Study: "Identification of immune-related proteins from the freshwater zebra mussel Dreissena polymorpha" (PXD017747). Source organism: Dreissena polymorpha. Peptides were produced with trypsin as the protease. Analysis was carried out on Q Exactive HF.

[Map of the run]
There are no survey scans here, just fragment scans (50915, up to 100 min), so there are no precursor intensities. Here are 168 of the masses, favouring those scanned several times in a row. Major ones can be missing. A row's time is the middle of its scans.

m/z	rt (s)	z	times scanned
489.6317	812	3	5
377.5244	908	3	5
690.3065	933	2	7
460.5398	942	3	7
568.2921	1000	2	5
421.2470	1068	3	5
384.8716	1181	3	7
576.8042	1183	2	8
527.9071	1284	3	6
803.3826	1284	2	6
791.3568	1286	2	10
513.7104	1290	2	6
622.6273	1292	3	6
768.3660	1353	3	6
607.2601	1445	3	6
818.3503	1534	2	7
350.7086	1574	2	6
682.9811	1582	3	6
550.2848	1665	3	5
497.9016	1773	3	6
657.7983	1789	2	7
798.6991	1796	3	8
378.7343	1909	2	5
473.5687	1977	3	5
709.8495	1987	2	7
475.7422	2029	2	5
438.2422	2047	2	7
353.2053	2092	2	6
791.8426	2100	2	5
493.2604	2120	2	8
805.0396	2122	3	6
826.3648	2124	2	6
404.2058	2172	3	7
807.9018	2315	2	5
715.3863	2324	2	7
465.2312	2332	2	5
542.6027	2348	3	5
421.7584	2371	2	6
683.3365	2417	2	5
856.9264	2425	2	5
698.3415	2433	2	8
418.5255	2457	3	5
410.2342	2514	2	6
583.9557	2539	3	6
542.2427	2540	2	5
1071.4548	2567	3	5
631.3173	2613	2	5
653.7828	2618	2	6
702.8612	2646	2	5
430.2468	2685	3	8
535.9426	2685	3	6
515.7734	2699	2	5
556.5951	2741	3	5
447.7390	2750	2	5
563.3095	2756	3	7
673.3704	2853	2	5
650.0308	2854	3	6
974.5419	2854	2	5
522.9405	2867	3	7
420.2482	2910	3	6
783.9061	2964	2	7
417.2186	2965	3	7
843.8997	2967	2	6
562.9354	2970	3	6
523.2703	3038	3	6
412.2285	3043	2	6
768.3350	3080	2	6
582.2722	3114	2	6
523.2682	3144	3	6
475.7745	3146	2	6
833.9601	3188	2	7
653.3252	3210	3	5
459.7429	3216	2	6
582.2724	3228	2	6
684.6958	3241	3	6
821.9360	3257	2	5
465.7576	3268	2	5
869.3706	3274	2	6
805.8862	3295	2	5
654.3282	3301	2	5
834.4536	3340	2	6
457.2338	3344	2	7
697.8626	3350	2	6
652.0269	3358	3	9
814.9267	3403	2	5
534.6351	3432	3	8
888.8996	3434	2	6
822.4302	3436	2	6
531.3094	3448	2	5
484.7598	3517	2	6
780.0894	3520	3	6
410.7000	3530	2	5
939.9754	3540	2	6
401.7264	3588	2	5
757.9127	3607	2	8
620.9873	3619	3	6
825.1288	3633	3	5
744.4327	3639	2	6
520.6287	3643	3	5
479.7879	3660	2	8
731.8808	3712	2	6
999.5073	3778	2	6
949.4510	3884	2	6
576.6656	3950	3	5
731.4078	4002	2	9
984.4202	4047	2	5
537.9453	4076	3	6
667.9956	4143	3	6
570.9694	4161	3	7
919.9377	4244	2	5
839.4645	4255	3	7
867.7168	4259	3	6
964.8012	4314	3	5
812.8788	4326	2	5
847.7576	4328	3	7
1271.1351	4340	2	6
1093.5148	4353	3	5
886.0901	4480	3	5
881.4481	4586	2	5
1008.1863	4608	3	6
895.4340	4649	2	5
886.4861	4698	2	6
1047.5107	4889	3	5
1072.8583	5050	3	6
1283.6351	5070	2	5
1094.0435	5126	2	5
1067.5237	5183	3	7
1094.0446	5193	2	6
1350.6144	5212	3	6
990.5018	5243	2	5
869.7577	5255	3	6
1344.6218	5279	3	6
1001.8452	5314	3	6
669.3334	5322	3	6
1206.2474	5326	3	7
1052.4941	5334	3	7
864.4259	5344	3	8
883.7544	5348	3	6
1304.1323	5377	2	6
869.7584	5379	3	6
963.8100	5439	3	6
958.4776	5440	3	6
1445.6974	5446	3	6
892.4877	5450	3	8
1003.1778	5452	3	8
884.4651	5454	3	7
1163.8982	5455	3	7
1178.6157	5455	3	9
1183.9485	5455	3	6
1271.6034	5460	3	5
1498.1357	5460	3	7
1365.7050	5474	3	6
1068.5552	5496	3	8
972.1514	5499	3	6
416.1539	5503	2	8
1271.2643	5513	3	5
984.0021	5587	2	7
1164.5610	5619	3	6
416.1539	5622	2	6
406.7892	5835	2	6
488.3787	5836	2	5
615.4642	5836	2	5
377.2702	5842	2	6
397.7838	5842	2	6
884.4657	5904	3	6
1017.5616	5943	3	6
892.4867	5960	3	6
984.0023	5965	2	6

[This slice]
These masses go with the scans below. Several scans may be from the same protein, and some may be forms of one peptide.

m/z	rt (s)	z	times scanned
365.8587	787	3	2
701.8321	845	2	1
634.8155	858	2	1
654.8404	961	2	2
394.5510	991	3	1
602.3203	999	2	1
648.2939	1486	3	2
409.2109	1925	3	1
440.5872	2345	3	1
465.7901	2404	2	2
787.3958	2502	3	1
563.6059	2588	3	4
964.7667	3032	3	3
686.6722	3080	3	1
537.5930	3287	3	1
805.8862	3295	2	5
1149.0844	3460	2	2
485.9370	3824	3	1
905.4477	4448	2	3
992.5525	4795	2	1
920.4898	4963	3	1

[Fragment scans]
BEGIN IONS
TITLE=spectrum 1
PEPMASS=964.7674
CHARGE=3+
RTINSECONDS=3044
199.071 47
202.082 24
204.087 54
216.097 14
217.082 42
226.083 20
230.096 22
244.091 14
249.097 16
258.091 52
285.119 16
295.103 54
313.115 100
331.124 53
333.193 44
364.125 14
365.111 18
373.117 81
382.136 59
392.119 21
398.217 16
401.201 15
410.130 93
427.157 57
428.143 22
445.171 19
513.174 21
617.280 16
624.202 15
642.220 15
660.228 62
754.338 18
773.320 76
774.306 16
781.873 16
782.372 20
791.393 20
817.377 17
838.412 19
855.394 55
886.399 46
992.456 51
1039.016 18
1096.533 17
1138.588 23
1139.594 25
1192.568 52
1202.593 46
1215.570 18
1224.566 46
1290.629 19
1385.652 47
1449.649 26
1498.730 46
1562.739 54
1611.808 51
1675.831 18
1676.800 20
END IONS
Interpreted peaks: 333.19 [y2 +WK]; 617.28 [y4 +M[Oxidation]H]; 754.34 [y5 +H]; 855.39 [y6 +T]; 992.46 [y7 +H]; 1202.59 [y9 +PI]; 1449.65 [y11 +C[Carbamidomethyl]S]; 1562.74 [y12 +L]; 781.87 [y12++]; 1675.83 [y13 +I]; 838.41 [y13++]; 1224.57 [y20++]; 202.08 [b3 +GGS]; 331.12 [b4 +E]; 445.17 [b5 +N]; 791.39 [y6-CH4SO]; 1138.59 [y9-CH4SO]; 1385.65 [y11-CH4SO]; 1498.73 [y12-CH4SO]; 1192.57 [y20-CH4SO++]; 1215.57 [y20-H2O++]; 313.12 [b4-H2O]; 427.16 [b5-H2O]; 428.14 [b5-NH3]; 373.12 [internal-PC[Carbamidomethyl]D]; 401.20 [internal-GTEI]; 660.23 [internal-PC[Carbamidomethyl]DGTE]; 782.37 [y12++ 13C]; 1139.59 [y9-CH4SO 13C]
ID: GGSENPC[Carbamidomethyl]DGTEIILC[Carbamidomethyl]SPIHTHM[Oxidation]HWK
Confidence in the match: 0.99
Other contenders: none in contention
Source protein: Uncharacterized protein (DPMN_089093, A0A9D4KVR5)

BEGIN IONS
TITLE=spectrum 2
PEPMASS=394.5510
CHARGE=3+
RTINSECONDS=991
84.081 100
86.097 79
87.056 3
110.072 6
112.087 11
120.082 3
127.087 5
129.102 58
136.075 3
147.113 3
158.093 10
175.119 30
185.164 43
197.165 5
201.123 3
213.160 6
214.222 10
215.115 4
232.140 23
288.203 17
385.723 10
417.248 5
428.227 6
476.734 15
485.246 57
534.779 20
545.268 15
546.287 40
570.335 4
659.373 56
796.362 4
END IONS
Interpreted peaks: 175.12 [y1 +R]; 232.14 [y2 +G]; 545.27 [y5 +PSE]; 428.23 [y8++ +GPR]; 485.25 [y9++ +N]; 534.78 [y10++ +V]; 213.16 [b2 +LV]; 158.09 [y1-NH3]; 215.12 [y2-NH3]; 476.73 [y9-NH3++]; 185.16 [a2]; 86.10 [immonium L/I]; 87.06 [immonium N]; 112.09 [immonium R-NH3]
ID: LVNGPRPSEGR
Confidence in the match: 0.95
Other contenders: none in contention
Source protein: SRCR domain-containing protein (DPMN_104453, A0A9D4HD47)

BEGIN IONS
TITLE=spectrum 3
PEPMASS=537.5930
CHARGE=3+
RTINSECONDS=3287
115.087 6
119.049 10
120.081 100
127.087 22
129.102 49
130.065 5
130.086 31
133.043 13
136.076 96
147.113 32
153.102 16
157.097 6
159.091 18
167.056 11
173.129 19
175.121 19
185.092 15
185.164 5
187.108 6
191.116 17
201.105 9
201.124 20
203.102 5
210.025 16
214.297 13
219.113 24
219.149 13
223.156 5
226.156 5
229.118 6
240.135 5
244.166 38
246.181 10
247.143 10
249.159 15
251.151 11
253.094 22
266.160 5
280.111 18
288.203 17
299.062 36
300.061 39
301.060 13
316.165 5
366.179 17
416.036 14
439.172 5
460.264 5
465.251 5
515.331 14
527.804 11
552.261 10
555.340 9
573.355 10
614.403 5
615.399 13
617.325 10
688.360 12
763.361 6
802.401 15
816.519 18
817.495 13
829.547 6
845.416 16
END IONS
Interpreted peaks: 147.11 [y1 +K]; 246.18 [y2 +V]; 617.33 [y5 +NQE]; 688.36 [y6 +A]; 802.40 [y7 +N]; 219.11 [b2 +FA]; 366.18 [b3 +F]; 465.25 [b4 +V]; 129.10 [y1-H2O]; 130.09 [y1-NH3]; 201.11 [b2-H2O]; 191.12 [a2]; 120.08 [immonium F]; 133.04 [immonium C(cam)]
ID: FAFVSPC[Carbamidomethyl]NANQEVK
Confidence in the match: 0.99
Other contenders: none in contention
Source protein: Uncharacterized protein (DPMN_089093, A0A9D4KVR5)

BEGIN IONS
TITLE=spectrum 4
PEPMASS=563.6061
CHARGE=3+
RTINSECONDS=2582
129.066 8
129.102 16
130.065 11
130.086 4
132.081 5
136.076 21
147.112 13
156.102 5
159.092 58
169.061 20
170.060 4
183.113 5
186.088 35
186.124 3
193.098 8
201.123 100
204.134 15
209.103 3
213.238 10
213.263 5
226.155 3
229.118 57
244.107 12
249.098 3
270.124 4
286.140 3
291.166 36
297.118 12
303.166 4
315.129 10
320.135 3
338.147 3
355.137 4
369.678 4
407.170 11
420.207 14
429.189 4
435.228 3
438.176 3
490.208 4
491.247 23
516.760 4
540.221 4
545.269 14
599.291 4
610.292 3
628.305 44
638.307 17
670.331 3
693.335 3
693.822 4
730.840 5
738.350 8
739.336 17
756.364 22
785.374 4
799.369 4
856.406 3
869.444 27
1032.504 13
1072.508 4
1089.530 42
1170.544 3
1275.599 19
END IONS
Interpreted peaks: 147.11 [y1 +K]; 204.13 [y2 +G]; 291.17 [y3 +S]; 420.21 [y4 +E]; 491.25 [y5 +A]; 628.31 [y6 +H]; 756.36 [y7 +Q]; 869.44 [y8 +I]; 435.23 [y8++]; 1032.50 [y9 +Y]; 516.76 [y9++]; 1089.53 [y10 +G]; 545.27 [y10++]; 1275.60 [y11 +W]; 638.31 [y11++]; 730.84 [y13++ +GQ]; 229.12 [b2 +VE]; 286.14 [b3 +G]; 129.10 [y1-H2O]; 130.09 [y1-NH3]; 186.12 [y2-H2O]; 610.29 [y6-H2O]; 738.35 [y7-H2O]; 739.34 [y7-NH3]; 369.68 [y7-H2O++]; 1072.51 [y10-NH3]; 693.34 [y12-H2O++]; 693.82 [y12-NH3++]; 201.12 [a2]; 186.09 [internal-GQ]; 209.10 [internal-HA]; 244.11 [internal-WG]; 297.12 [internal-EGQ-H2O]; 315.13 [internal-EGQ]; 320.14 [internal-HAE-H2O]; 338.15 [internal-HAE]; 407.17 [internal-WGY]; 429.19 [internal-GQWG]; 136.08 [immonium Y]; 159.09 [immonium W]
ID: VEGQWGYIQHAESGK
Confidence in the match: 0.99
Other contenders: none in contention
Source protein: Uncharacterized protein (DPMN_089093, A0A9D4KVR5)

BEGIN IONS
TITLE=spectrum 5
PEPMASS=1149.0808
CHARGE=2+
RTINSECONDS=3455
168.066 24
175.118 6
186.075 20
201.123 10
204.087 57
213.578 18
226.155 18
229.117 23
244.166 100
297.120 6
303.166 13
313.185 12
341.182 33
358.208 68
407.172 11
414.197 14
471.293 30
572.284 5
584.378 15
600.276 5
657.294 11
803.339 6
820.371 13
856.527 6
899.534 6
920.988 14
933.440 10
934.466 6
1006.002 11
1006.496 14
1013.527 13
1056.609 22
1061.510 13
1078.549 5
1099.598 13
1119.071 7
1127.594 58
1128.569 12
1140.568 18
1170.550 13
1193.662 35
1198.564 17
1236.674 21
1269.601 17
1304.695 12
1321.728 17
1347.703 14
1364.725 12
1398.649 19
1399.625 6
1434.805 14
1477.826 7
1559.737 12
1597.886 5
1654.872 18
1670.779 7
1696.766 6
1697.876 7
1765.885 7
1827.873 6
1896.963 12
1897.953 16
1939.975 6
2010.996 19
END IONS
Relative to scan 4, the neutral mass is about 608.35 Da heavier. Recurring here: that scan's b2. Shifted by that mass: scan 4's y3 to 899.53 (y8 here), y5 to 1099.60 (y10 here), y6 to 1236.67 (y11 here), y7 to 1364.73 (y12 here), y8 to 1477.83 (y13 here).
Interpreted peaks: 244.17 [y2 +PK]; 358.21 [y3 +N]; 471.29 [y4 +I]; 584.38 [y5 +I]; 899.53 [y8 +SGK[Carbamyl]]; 1099.60 [y10 +AE]; 1236.67 [y11 +H]; 1364.73 [y12 +Q]; 1477.83 [y13 +I]; 1697.88 [y15 +GY]; 229.12 [b2 +VE]; 414.20 [b4 +GQ]; 600.28 [b5 +W]; 657.29 [b6 +G]; 820.37 [b7 +Y]; 933.44 [b8 +I]; 1061.51 [b9 +Q]; 1198.56 [b10 +H]; 1269.60 [b11 +A]; 1398.65 [b12 +E]; 1939.98 [b17]; 226.16 [y2-H2O]; 341.18 [y3-NH3]; 1347.70 [y12-NH3]; 803.34 [b7-NH3]; 1696.77 [b15-NH3]; 201.12 [a2]; 572.28 [a5]; 1140.57 [precursor-NH3++]; 407.17 [internal-WGY]
ID: VEGQWGYIQHAESGK[Carbamyl]IINPK
Confidence in the match: 0.90
Other contenders: none in contention
Source protein: Uncharacterized protein (DPMN_089093, A0A9D4KVR5)

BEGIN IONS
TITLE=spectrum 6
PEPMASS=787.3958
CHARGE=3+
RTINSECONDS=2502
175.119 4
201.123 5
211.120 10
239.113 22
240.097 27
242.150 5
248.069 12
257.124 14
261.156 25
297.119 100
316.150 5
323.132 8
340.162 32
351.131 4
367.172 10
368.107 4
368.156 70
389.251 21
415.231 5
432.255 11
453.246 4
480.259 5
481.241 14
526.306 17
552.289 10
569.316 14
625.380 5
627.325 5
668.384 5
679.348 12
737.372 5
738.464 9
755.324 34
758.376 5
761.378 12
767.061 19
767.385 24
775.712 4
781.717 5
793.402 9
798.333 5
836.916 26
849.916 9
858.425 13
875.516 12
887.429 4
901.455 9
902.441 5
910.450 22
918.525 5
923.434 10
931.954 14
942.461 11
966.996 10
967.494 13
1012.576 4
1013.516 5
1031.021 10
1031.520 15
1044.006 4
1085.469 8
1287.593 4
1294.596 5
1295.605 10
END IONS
Interpreted peaks: none
ID: unknown

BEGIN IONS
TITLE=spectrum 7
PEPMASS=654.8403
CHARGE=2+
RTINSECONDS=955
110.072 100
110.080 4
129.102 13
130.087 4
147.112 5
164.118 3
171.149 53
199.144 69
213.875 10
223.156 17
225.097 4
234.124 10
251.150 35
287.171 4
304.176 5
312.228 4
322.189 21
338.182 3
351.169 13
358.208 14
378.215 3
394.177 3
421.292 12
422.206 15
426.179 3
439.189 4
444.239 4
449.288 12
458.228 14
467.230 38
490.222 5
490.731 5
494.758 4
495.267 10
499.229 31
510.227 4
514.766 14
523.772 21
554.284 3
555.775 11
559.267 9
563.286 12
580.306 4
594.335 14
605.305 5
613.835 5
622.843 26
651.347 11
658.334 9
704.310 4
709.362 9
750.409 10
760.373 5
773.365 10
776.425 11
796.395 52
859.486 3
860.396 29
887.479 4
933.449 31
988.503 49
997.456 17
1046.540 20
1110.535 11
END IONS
Interpreted peaks: 147.11 [y1 +K]; 351.17 [y3 +GM[Oxidation]]; 422.21 [y4 +A]; 559.27 [y5 +H]; 658.33 [y6 +V]; 773.37 [y7 +D]; 860.40 [y8 +S]; 997.46 [y9 +H]; 499.23 [y9++]; 1110.54 [y10 +L]; 555.78 [y10++]; 605.31 [y11++ +V]; 199.14 [b2 +VV]; 312.23 [b3 +L]; 449.29 [b4 +H]; 651.35 [b6 +SD]; 750.41 [b7 +V]; 887.48 [b8 +H]; 444.24 [b8++]; 129.10 [y1-H2O]; 130.09 [y1-NH3]; 287.17 [y3-CH4SO]; 358.21 [y4-CH4SO]; 495.27 [y5-CH4SO]; 594.34 [y6-CH4SO]; 709.36 [y7-CH4SO]; 796.40 [y8-CH4SO]; 933.45 [y9-CH4SO]; 467.23 [y9-CH4SO++]; 490.22 [y9-H2O++]; 1046.54 [y10-CH4SO]; 523.77 [y10-CH4SO++]; 171.15 [a2]; 421.29 [a4]; 622.84 [precursor-CH4SO++]; 223.16 [internal-LH-CO]; 225.10 [internal-HS]; 251.15 [internal-LH]; 338.18 [internal-LHS]; 110.07 [immonium H]
ID: VVLHSDVHAGM[Oxidation]K
Confidence in the match: 0.99
Other contenders: none in contention
Source protein: Uncharacterized protein (DPMN_089093, A0A9D4KVR5)

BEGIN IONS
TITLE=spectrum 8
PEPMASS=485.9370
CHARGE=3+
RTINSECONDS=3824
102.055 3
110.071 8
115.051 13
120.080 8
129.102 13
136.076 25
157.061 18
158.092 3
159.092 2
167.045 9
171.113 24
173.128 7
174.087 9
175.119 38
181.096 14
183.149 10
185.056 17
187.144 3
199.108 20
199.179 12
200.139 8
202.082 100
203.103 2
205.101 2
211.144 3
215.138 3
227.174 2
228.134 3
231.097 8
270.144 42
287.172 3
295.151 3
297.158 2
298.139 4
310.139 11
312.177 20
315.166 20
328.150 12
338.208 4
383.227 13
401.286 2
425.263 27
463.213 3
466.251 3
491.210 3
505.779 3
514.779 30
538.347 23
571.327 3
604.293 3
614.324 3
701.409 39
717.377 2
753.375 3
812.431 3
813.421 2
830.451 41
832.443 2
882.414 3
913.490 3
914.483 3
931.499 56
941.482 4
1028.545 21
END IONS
Interpreted peaks: none
ID: no peptide assigned

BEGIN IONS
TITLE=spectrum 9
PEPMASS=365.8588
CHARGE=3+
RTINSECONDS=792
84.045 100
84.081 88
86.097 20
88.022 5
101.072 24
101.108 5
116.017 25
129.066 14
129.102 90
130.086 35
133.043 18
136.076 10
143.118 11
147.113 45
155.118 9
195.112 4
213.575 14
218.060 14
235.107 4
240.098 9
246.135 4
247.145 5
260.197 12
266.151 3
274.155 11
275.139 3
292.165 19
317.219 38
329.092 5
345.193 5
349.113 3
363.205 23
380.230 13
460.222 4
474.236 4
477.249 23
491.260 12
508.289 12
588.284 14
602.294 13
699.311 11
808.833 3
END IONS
Interpreted peaks: 147.11 [y1 +K]; 260.20 [y2 +L]; 317.22 [y3 +G]; 477.25 [y4 +C[Carbamidomethyl]]; 292.17 [b2 +KY]; 363.21 [b3 +A]; 491.26 [b4 +Q]; 246.14 [b4++]; 129.10 [y1-H2O]; 130.09 [y1-NH3]; 460.22 [y4-NH3]; 588.28 [y5-NH3]; 274.16 [b2-H2O]; 275.14 [b2-NH3]; 345.19 [b3-H2O]; 474.24 [b4-NH3]; 602.29 [b5-NH3]; 101.11 [a1]; 84.05 [immonium Q-NH3]; 84.08 [immonium K-NH3]; 86.10 [immonium L/I]; 101.07 [immonium Q]; 133.04 [immonium C(cam)]; 136.08 [immonium Y]
ID: KYAQQC[Carbamidomethyl]GLK
Confidence in the match: 0.99
Other contenders: none in contention
Source protein: Uncharacterized protein (DPMN_037776, A0A9D4RML7)

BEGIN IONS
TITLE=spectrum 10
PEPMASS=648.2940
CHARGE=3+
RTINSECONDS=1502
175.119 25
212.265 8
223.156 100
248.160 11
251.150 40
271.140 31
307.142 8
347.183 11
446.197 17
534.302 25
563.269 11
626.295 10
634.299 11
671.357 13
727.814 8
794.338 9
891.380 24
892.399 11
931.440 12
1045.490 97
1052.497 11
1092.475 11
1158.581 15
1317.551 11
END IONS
Interpreted peaks: 248.16 [y2 +TK]; 563.27 [y5 +GEE]; 634.30 [y6 +A]; 794.34 [y7 +C[Carbamidomethyl]]; 891.38 [y8 +P]; 446.20 [y8++]; 1092.48 [y11 +GGS]; 1317.55 [y13 +PQ]; 727.81 [y14++ +H]; 271.14 [b3 +GGK[Formyl]]; 626.30 [b6 +FAH]; 1052.50 [b11]
ID: GGK[Formyl]FAHPQGGSPC[Carbamidomethyl]AGEETK
Confidence in the match: 0.75
Other contenders: [Formyl]-GGKFAHPQGGSPC[Carbamidomethyl]AGEETK, 0.10
The doubt is over which residue is modified.
Source protein: Uncharacterized protein (DPMN_089093, A0A9D4KVR5)

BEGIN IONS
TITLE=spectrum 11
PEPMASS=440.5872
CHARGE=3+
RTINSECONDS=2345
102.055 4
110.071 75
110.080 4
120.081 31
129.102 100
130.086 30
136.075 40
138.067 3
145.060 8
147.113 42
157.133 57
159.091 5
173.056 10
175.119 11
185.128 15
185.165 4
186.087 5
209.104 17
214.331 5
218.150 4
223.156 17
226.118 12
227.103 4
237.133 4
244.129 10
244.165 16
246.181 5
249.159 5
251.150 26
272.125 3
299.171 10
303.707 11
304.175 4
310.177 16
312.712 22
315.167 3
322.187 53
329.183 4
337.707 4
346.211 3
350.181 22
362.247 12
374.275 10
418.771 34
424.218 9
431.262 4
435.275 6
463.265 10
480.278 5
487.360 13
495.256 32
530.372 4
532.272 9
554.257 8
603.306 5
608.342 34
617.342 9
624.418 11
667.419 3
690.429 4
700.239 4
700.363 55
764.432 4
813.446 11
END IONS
Interpreted peaks: 147.11 [y1 +K]; 218.15 [y2 +A]; 346.21 [y3 +Q]; 532.27 [y5 +GE]; 603.31 [y6 +A]; 700.36 [y7 +P]; 813.45 [y8 +L]; 185.13 [b2 +AL]; 129.10 [y1-H2O]; 130.09 [y1-NH3]; 329.18 [y3-NH3]; 157.13 [a2]; 226.12 [internal-PAG]; 322.19 [internal-LAH]; 554.26 [internal-PAGEQA]; 102.06 [immonium E]; 110.07 [immonium H]
ID: ALLAHLPAGEQAK selected as M+1
Confidence in the match: 0.99
Other contenders: none in contention
Source protein: Amidohydrolase-related domain-containing protein (DPMN_115926, A0A9D4QU82)

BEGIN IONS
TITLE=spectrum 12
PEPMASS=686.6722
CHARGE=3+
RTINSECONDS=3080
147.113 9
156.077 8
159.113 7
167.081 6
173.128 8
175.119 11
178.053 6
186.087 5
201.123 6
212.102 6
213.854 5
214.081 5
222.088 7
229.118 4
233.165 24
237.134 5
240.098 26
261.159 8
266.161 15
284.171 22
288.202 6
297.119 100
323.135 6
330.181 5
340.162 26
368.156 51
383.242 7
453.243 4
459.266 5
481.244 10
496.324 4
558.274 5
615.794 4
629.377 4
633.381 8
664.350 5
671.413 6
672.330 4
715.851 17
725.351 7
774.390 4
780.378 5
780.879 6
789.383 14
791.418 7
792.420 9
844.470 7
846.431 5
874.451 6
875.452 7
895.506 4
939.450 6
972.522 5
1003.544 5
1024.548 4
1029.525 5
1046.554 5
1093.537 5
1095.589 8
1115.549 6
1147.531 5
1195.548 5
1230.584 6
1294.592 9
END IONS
Interpreted peaks: 147.11 [y1 +K]; 284.17 [y2 +H]; 383.24 [y3 +V]; 496.32 [y4 +L]; 633.38 [y5 +H]; 1115.55 [y9]; 558.27 [y9++]; 1230.58 [y10 +D]; 615.79 [y10++]; 672.33 [y11++ +L]; 715.85 [y12++ +S]; 789.38 [y13++ +F]; 240.10 [b2 +[Gln->pyro-Glu]-QQ]; 297.12 [b3 +G]; 368.16 [b4 +A]; 481.24 [b5 +L]; 266.16 [y2-H2O]; 780.38 [y13-H2O++]; 780.88 [y13-NH3++]; 222.09 [b2-H2O]; 212.10 [a2]; 340.16 [a4]; 453.24 [a5]; 173.13 [internal-SL-CO]; 186.09 [internal-QG]; 201.12 [internal-SL]; 229.12 [internal-LD]; 233.17 [internal-LF-CO]; 237.13 [internal-VH]; 261.16 [internal-LF]
ID: [Gln->pyro-Glu]-QQGALFSLDAC[Carbamidomethyl]NHHLVHK
Confidence in the match: 0.99
Other contenders: none in contention
Source protein: Uncharacterized protein (DPMN_089093, A0A9D4KVR5)

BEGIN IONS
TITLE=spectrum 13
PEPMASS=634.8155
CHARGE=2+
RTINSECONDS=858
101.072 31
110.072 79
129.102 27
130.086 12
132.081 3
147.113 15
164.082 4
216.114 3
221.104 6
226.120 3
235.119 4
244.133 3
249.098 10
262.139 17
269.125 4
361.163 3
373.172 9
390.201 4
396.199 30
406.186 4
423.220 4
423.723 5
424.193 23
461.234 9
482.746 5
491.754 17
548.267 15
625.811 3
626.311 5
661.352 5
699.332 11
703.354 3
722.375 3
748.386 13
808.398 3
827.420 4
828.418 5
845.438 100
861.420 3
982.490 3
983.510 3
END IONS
Interpreted peaks: 147.11 [y1 +K]; 262.14 [y2 +D]; 390.20 [y3 +Q]; 461.23 [y4 +A]; 548.27 [y5 +S]; 661.35 [y6 +L]; 748.39 [y7 +S]; 845.44 [y8 +P]; 423.22 [y8++]; 982.49 [y9 +H]; 491.75 [y9++]; 424.19 [b4]; 808.40 [b8]; 129.10 [y1-H2O]; 130.09 [y1-NH3]; 244.13 [y2-H2O]; 373.17 [y3-NH3]; 827.42 [y8-H2O]; 828.42 [y8-NH3]; 482.75 [y9-H2O++]; 269.13 [b3-H2O]; 406.19 [b4-H2O]; 703.35 [b7-H2O]; 861.42 [b9-H2O]; 396.20 [a4]; 625.81 [precursor-H2O++]; 626.31 [precursor-NH3++]; 235.12 [internal-HP]; 101.07 [immonium Q]; 110.07 [immonium H]
ID: ASQHPSLSAQDK
Confidence in the match: 0.99
Other contenders: none in contention
Source protein: Uncharacterized protein (DPMN_083582, A0A9D3YCQ3)

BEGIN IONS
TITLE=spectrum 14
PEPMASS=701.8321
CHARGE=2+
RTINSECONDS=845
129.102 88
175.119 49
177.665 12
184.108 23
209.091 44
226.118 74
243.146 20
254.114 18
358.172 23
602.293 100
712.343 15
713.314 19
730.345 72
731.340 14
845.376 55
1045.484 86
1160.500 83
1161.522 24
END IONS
Interpreted peaks: 175.12 [y1 +R]; 602.29 [y5]; 730.35 [y6 +Q]; 845.38 [y7 +D]; 1045.48 [y9 +SL]; 1160.50 [y10 +D]; 243.15 [b2 +NK]; 358.17 [b3 +D]; 712.34 [y6-H2O]; 713.31 [y6-NH3]; 226.12 [b2-NH3]
ID: NKDSLDQPSQDR
Confidence in the match: 0.99
Other contenders: none in contention
Source protein: Uncharacterized protein (DPMN_083582, A0A9D3YCQ3)

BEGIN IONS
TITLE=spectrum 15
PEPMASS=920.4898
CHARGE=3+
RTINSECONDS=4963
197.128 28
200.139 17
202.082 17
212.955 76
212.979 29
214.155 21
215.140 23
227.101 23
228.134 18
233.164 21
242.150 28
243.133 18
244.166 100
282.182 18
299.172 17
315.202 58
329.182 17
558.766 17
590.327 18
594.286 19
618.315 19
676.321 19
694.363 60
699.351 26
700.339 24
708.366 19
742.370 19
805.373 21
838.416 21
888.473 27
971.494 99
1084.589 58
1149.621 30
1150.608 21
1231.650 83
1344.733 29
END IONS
Interpreted peaks: 244.17 [y2 +PK]; 315.20 [y3 +A]; 971.49 [y9]; 1084.59 [y10 +I]; 1231.65 [y11 +F]; 1344.73 [y12 +I]; 200.14 [b2 +KA]; 676.32 [b6]; 805.37 [b7 +E]; 708.37 [b13++]; 558.77 [b10-H2O++]; 699.35 [b13-H2O++]; 202.08 [internal-NS]; 215.14 [internal-EL-CO]; 243.13 [internal-EL]; 282.18 [internal-PAI]; 329.18 [internal-AEK]
ID: KAFEEAEKNSPAIIFIDELDAIAPK
Confidence in the match: 0.90
Other contenders: none in contention
Source protein: ATPase AAA-type core domain-containing protein (DPMN_084468, A0A9D4BJE8)

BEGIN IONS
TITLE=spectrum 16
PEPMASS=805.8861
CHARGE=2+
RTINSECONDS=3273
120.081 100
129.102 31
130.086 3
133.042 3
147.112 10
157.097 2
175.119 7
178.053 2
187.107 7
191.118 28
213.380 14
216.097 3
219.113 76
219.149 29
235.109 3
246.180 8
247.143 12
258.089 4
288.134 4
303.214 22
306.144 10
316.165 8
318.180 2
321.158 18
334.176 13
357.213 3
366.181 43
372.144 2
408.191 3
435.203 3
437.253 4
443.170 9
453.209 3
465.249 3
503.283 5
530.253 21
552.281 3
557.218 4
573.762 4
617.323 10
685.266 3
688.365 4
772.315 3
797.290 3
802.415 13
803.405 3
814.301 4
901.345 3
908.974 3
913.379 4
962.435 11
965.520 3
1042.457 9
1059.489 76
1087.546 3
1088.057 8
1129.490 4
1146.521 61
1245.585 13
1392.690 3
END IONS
The same neutral mass as scan 3, in a different charge state and at about the same time. Recurring here: that scan's b2, b3, b4, y1, y2, y5, y6 and y7.
Interpreted peaks: 147.11 [y1 +K]; 246.18 [y2 +V]; 503.28 [y4 +QE]; 617.32 [y5 +N]; 688.37 [y6 +A]; 802.42 [y7 +N]; 962.44 [y8 +C[Carbamidomethyl]]; 1059.49 [y9 +P]; 530.25 [y9++]; 1146.52 [y10 +S]; 573.76 [y10++]; 1245.59 [y11 +V]; 219.11 [b2 +FA]; 366.18 [b3 +F]; 465.25 [b4 +V]; 552.28 [b5 +S]; 129.10 [y1-H2O]; 130.09 [y1-NH3]; 357.21 [y3-H2O]; 1042.46 [y9-NH3]; 1129.49 [y10-NH3]; 191.12 [a2]; 437.25 [a4]; 187.11 [internal-VS]; 219.15 [internal-FV-CO]; 247.14 [internal-FV]; 258.09 [internal-PC[Carbamidomethyl]]; 316.17 [internal-FVS-H2O]; 318.18 [internal-AFV]; 334.18 [internal-FVS]; 443.17 [internal-PC[Carbamidomethyl]NA]; 557.22 [internal-PC[Carbamidomethyl]NAN]; 120.08 [immonium F]; 133.04 [immonium C(cam)]
ID: FAFVSPC[Carbamidomethyl]NANQEVK
Confidence in the match: 0.99
Other contenders: none in contention
Source protein: Uncharacterized protein (DPMN_089093, A0A9D4KVR5)

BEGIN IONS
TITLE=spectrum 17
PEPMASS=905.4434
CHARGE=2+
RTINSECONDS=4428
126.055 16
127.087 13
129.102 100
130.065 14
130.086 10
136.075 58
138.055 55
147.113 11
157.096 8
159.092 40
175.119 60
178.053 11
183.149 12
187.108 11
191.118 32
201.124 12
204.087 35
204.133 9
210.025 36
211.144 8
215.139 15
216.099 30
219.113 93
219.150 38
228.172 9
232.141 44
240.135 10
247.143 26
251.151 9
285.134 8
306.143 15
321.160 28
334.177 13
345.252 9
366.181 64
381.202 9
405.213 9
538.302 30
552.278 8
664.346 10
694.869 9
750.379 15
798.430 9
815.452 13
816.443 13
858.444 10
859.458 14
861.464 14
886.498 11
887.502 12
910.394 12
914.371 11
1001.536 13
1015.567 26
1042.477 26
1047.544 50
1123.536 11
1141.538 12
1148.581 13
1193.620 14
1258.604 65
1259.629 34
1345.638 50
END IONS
Against scan 16, the neutral mass is about 199.11 Da heavier. Recurring here: scan 16's b2, b3 and b5. Moved by the same mass: that scan's y7 to 1001.54 (y9 here), y9 to 1258.60 (y11 here), y10 to 1345.64 (y12 here).
Interpreted peaks: 345.25 [y3 +KVV]; 815.45 [y7]; 886.50 [y8 +A]; 1001.54 [y9 +N[Deamidated]]; 1258.60 [y11 +PC[Carbamidomethyl]]; 1345.64 [y12 +S]; 219.11 [b2 +FA]; 366.18 [b3 +F]; 552.28 [b5 +VS]; 798.43 [y7-NH3]; 191.12 [a2]; 334.18 [internal-FVS]; 405.21 [internal-AFVS]; 887.50 [y8 13C]
ID: FAFVSPC[Carbamidomethyl]N[Deamidated]ANQEVKVV
Confidence in the match: 0.80
Other contenders: FAFVSPC[Carbamidomethyl]NAN[Deamidated]QEVKVV, 0.15
The doubt is over which residue is modified.
Source protein: Uncharacterized protein (DPMN_089093, A0A9D4KVR5)

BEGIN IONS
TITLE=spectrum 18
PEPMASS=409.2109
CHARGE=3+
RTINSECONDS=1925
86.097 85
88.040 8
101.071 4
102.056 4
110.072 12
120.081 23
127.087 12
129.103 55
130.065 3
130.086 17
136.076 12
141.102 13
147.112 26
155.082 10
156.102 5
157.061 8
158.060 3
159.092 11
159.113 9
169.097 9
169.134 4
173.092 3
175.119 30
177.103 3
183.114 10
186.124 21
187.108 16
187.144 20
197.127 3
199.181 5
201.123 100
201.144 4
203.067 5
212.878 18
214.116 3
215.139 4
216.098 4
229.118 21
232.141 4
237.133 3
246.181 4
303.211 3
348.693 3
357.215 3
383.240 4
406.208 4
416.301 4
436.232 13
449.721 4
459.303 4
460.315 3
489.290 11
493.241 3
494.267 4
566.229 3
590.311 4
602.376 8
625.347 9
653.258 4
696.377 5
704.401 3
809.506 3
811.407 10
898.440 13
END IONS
Interpreted peaks: 147.11 [y1 +K]; 246.18 [y2 +V]; 383.24 [y3 +H]; 625.35 [y5 +NQ]; 696.38 [y6 +A]; 348.69 [y6++]; 811.41 [y7 +D]; 406.21 [y7++]; 898.44 [y8 +S]; 449.72 [y8++]; 229.12 [b2 +DL]; 129.10 [y1-H2O]; 130.09 [y1-NH3]; 494.27 [y4-NH3]; 88.04 [a1]; 201.12 [a2]; 159.11 [internal-VS-CO]; 169.10 [internal-VS-H2O]; 187.11 [internal-VS]; 203.07 [internal-SD]; 237.13 [internal-HV]; 86.10 [immonium L/I]; 101.07 [immonium Q]; 110.07 [immonium H]
ID: DLVSDANQHVK
Confidence in the match: 0.99
Other contenders: none in contention
Source protein: Phosphatase PP2A regulatory subunit A/Splicing factor 3B subunit 1-like HEAT repeat domain-containing protein (DPMN_058194, A0A9D4C1Q3)

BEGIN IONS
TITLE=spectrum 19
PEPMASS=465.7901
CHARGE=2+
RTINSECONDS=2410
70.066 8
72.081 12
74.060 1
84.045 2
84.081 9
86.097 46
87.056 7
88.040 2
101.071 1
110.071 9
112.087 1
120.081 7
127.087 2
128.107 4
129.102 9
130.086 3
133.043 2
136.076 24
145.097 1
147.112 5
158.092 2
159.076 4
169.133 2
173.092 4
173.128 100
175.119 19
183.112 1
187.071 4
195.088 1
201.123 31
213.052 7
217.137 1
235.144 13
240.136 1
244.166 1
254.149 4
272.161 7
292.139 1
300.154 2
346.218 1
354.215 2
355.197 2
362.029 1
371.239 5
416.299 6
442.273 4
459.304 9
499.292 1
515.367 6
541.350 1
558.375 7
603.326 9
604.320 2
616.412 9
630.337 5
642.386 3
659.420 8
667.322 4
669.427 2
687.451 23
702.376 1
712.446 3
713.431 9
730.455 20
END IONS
Interpreted peaks: 175.12 [y1 +R]; 416.30 [y3 +KL]; 659.42 [y5 +DK]; 730.46 [y6 +A]; 201.12 [b2 +TV]; 272.16 [b3 +A]; 158.09 [y1-NH3]; 642.39 [y5-NH3]; 712.45 [y6-H2O]; 713.43 [y6-NH3]; 183.11 [b2-H2O]; 254.15 [b3-H2O]; 74.06 [a1]; 173.13 [a2]; 244.17 [a3]; 159.08 [internal-AD-CO]; 187.07 [internal-AD]; 72.08 [immonium V]; 84.08 [immonium K-NH3]; 86.10 [immonium L/I]; 88.04 [immonium D]; 112.09 [immonium R-NH3]
ID: TVADKKLR
Confidence in the match: 0.35
Other contenders: none in contention
Source protein: G-protein coupled receptors family 1 profile domain-containing protein (DPMN_128590, A0A9D4H394), if the peptide is right

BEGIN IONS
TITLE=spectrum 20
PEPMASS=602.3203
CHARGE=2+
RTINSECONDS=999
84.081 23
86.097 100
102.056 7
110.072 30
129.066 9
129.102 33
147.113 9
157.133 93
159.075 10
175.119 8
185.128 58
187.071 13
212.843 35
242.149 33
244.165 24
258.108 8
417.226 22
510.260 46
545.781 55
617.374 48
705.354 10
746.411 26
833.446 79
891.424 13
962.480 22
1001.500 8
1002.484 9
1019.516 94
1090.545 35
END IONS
Interpreted peaks: 147.11 [y1 +K]; 617.37 [y5]; 746.41 [y6 +E]; 833.45 [y7 +S]; 417.23 [y7++]; 962.48 [y8 +E]; 1019.52 [y9 +G]; 510.26 [y9++]; 1090.55 [y10 +A]; 545.78 [y10++]; 185.13 [b2 +LA]; 242.15 [b3 +G]; 129.10 [y1-H2O]; 1001.50 [y9-H2O]; 1002.48 [y9-NH3]; 157.13 [a2]; 129.07 [internal-AG]; 159.08 [internal-GE-CO]; 187.07 [internal-GE]; 258.11 [internal-AGE]; 84.08 [immonium K-NH3]; 86.10 [immonium L/I]; 102.06 [immonium E]
ID: LAGESESNLRK
Confidence in the match: 0.99
Other contenders: none in contention
Source protein: ATPase AAA-type core domain-containing protein (DPMN_084468, A0A9D4BJE8)

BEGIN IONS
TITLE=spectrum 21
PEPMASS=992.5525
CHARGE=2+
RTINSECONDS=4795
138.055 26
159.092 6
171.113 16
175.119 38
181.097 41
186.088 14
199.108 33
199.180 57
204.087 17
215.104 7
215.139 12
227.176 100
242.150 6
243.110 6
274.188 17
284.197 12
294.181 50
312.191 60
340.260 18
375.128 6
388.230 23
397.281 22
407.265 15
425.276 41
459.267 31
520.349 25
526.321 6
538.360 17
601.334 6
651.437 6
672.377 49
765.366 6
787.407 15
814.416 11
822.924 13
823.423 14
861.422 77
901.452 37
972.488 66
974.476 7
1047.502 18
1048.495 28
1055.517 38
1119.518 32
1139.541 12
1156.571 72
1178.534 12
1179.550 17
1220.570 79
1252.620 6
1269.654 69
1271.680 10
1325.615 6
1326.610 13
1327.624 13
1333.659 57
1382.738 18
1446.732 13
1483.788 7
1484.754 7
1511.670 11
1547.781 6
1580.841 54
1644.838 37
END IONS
Interpreted peaks: 175.12 [y1 +R]; 274.19 [y2 +V]; 388.23 [y3 +N]; 459.27 [y4 +A]; 672.38 [y6 +NV]; 787.41 [y7 +D]; 901.45 [y8 +N]; 972.49 [y9 +A]; 1119.52 [y10 +M[Oxidation]]; 1220.57 [y11 +T]; 1333.66 [y12 +L]; 1446.73 [y13 +I]; 1547.78 [y14 +T]; 1644.84 [y15 +P]; 822.92 [y15++]; 227.18 [b2 +LL]; 340.26 [b3 +L]; 538.36 [b5 +PT]; 1055.52 [y10-CH4SO]; 1156.57 [y11-CH4SO]; 1269.65 [y12-CH4SO]; 1382.74 [y13-CH4SO]; 1483.79 [y14-CH4SO]; 1580.84 [y15-CH4SO]; 814.42 [y15-NH3++]; 520.35 [b5-H2O]; 199.18 [a2]; 171.11 [internal-VA]; 181.10 [internal-PT-H2O]; 186.09 [internal-AN]; 199.11 [internal-PT]; 215.14 [internal-TI]; 294.18 [internal-LPT-H2O]; 312.19 [internal-LPT]; 425.28 [internal-LLPT]; 526.32 [internal-PTILT]; 823.42 [y15++ 13C]
ID: LLLPTILTM[Oxidation]ANDNVANVR
Confidence in the match: 0.99
Other contenders: none in contention
Source protein: Phosphatase PP2A regulatory subunit A/Splicing factor 3B subunit 1-like HEAT repeat domain-containing protein (DPMN_058194, A0A9D4C1Q3)

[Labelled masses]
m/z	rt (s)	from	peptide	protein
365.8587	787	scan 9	KYAQQC[Carbamidomethyl]GLK	Uncharacterized protein (A0A9D4RML7)
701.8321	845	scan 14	NKDSLDQPSQDR	Uncharacterized protein (A0A9D3YCQ3)
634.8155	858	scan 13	ASQHPSLSAQDK	Uncharacterized protein (A0A9D3YCQ3)
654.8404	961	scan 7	VVLHSDVHAGM[Oxidation]K	Uncharacterized protein (A0A9D4KVR5)
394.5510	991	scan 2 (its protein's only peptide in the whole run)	LVNGPRPSEGR	SRCR domain-containing protein (A0A9D4HD47) (rests on one peptide)
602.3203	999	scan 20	LAGESESNLRK	ATPase AAA-type core domain-containing protein (A0A9D4BJE8)
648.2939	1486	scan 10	GGK[Formyl]FAHPQGGSPC[Carbamidomethyl]AGEETK (site uncertain)	Uncharacterized protein (A0A9D4KVR5)
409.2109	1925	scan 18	DLVSDANQHVK	Phosphatase PP2A regulatory subunit A/Splicing factor 3B subunit 1-like HEAT repeat domain-containing protein (A0A9D4C1Q3)
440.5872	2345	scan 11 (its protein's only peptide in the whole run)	ALLAHLPAGEQAK selected as M+1	Amidohydrolase-related domain-containing protein (A0A9D4QU82) (rests on one peptide)
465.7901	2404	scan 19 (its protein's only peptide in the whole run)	TVADKKLR (only a guess)	G-protein coupled receptors family 1 profile domain-containing protein (A0A9D4H394), if the peptide is right (rests on one peptide)
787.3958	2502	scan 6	unknown	-
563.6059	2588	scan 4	VEGQWGYIQHAESGK	Uncharacterized protein (A0A9D4KVR5)
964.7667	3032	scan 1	GGSENPC[Carbamidomethyl]DGTEIILC[Carbamidomethyl]SPIHTHM[Oxidation]HWK	Uncharacterized protein (A0A9D4KVR5)
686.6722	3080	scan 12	[Gln->pyro-Glu]-QQGALFSLDAC[Carbamidomethyl]NHHLVHK	Uncharacterized protein (A0A9D4KVR5)
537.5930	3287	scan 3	FAFVSPC[Carbamidomethyl]NANQEVK	Uncharacterized protein (A0A9D4KVR5)
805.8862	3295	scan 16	FAFVSPC[Carbamidomethyl]NANQEVK	Uncharacterized protein (A0A9D4KVR5)
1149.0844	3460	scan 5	VEGQWGYIQHAESGK[Carbamyl]IINPK	Uncharacterized protein (A0A9D4KVR5)
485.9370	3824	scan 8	unknown	-
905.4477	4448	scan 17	FAFVSPC[Carbamidomethyl]N[Deamidated]ANQEVKVV (site uncertain)	Uncharacterized protein (A0A9D4KVR5)
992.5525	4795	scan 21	LLLPTILTM[Oxidation]ANDNVANVR	Phosphatase PP2A regulatory subunit A/Splicing factor 3B subunit 1-like HEAT repeat domain-containing protein (A0A9D4C1Q3)
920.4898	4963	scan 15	KAFEEAEKNSPAIIFIDELDAIAPK	ATPase AAA-type core domain-containing protein (A0A9D4BJE8)

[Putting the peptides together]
- Scans 1, 3, 4, 5, 7, 10, 12, 16 and 17: 8 peptides of Uncharacterized protein (DPMN_089093, A0A9D4KVR5). These scans cover residues 20-44, 48-67 and 86-150 of its 150 residues.
- Scans 13 and 14: 2 peptides of Uncharacterized protein (DPMN_083582, A0A9D3YCQ3). These scans cover residues 174-185 and 228-239 of its 284 residues.
- Scans 15 and 20: 2 peptides of ATPase AAA-type core domain-containing protein (DPMN_084468, A0A9D4BJE8). These scans cover residues 4-38 of its 67 residues.
- Scans 18 and 21: 2 peptides of Phosphatase PP2A regulatory subunit A/Splicing factor 3B subunit 1-like HEAT repeat domain-containing protein (DPMN_058194, A0A9D4C1Q3). These scans cover residues 374-384 and 562-579 of its 631 residues.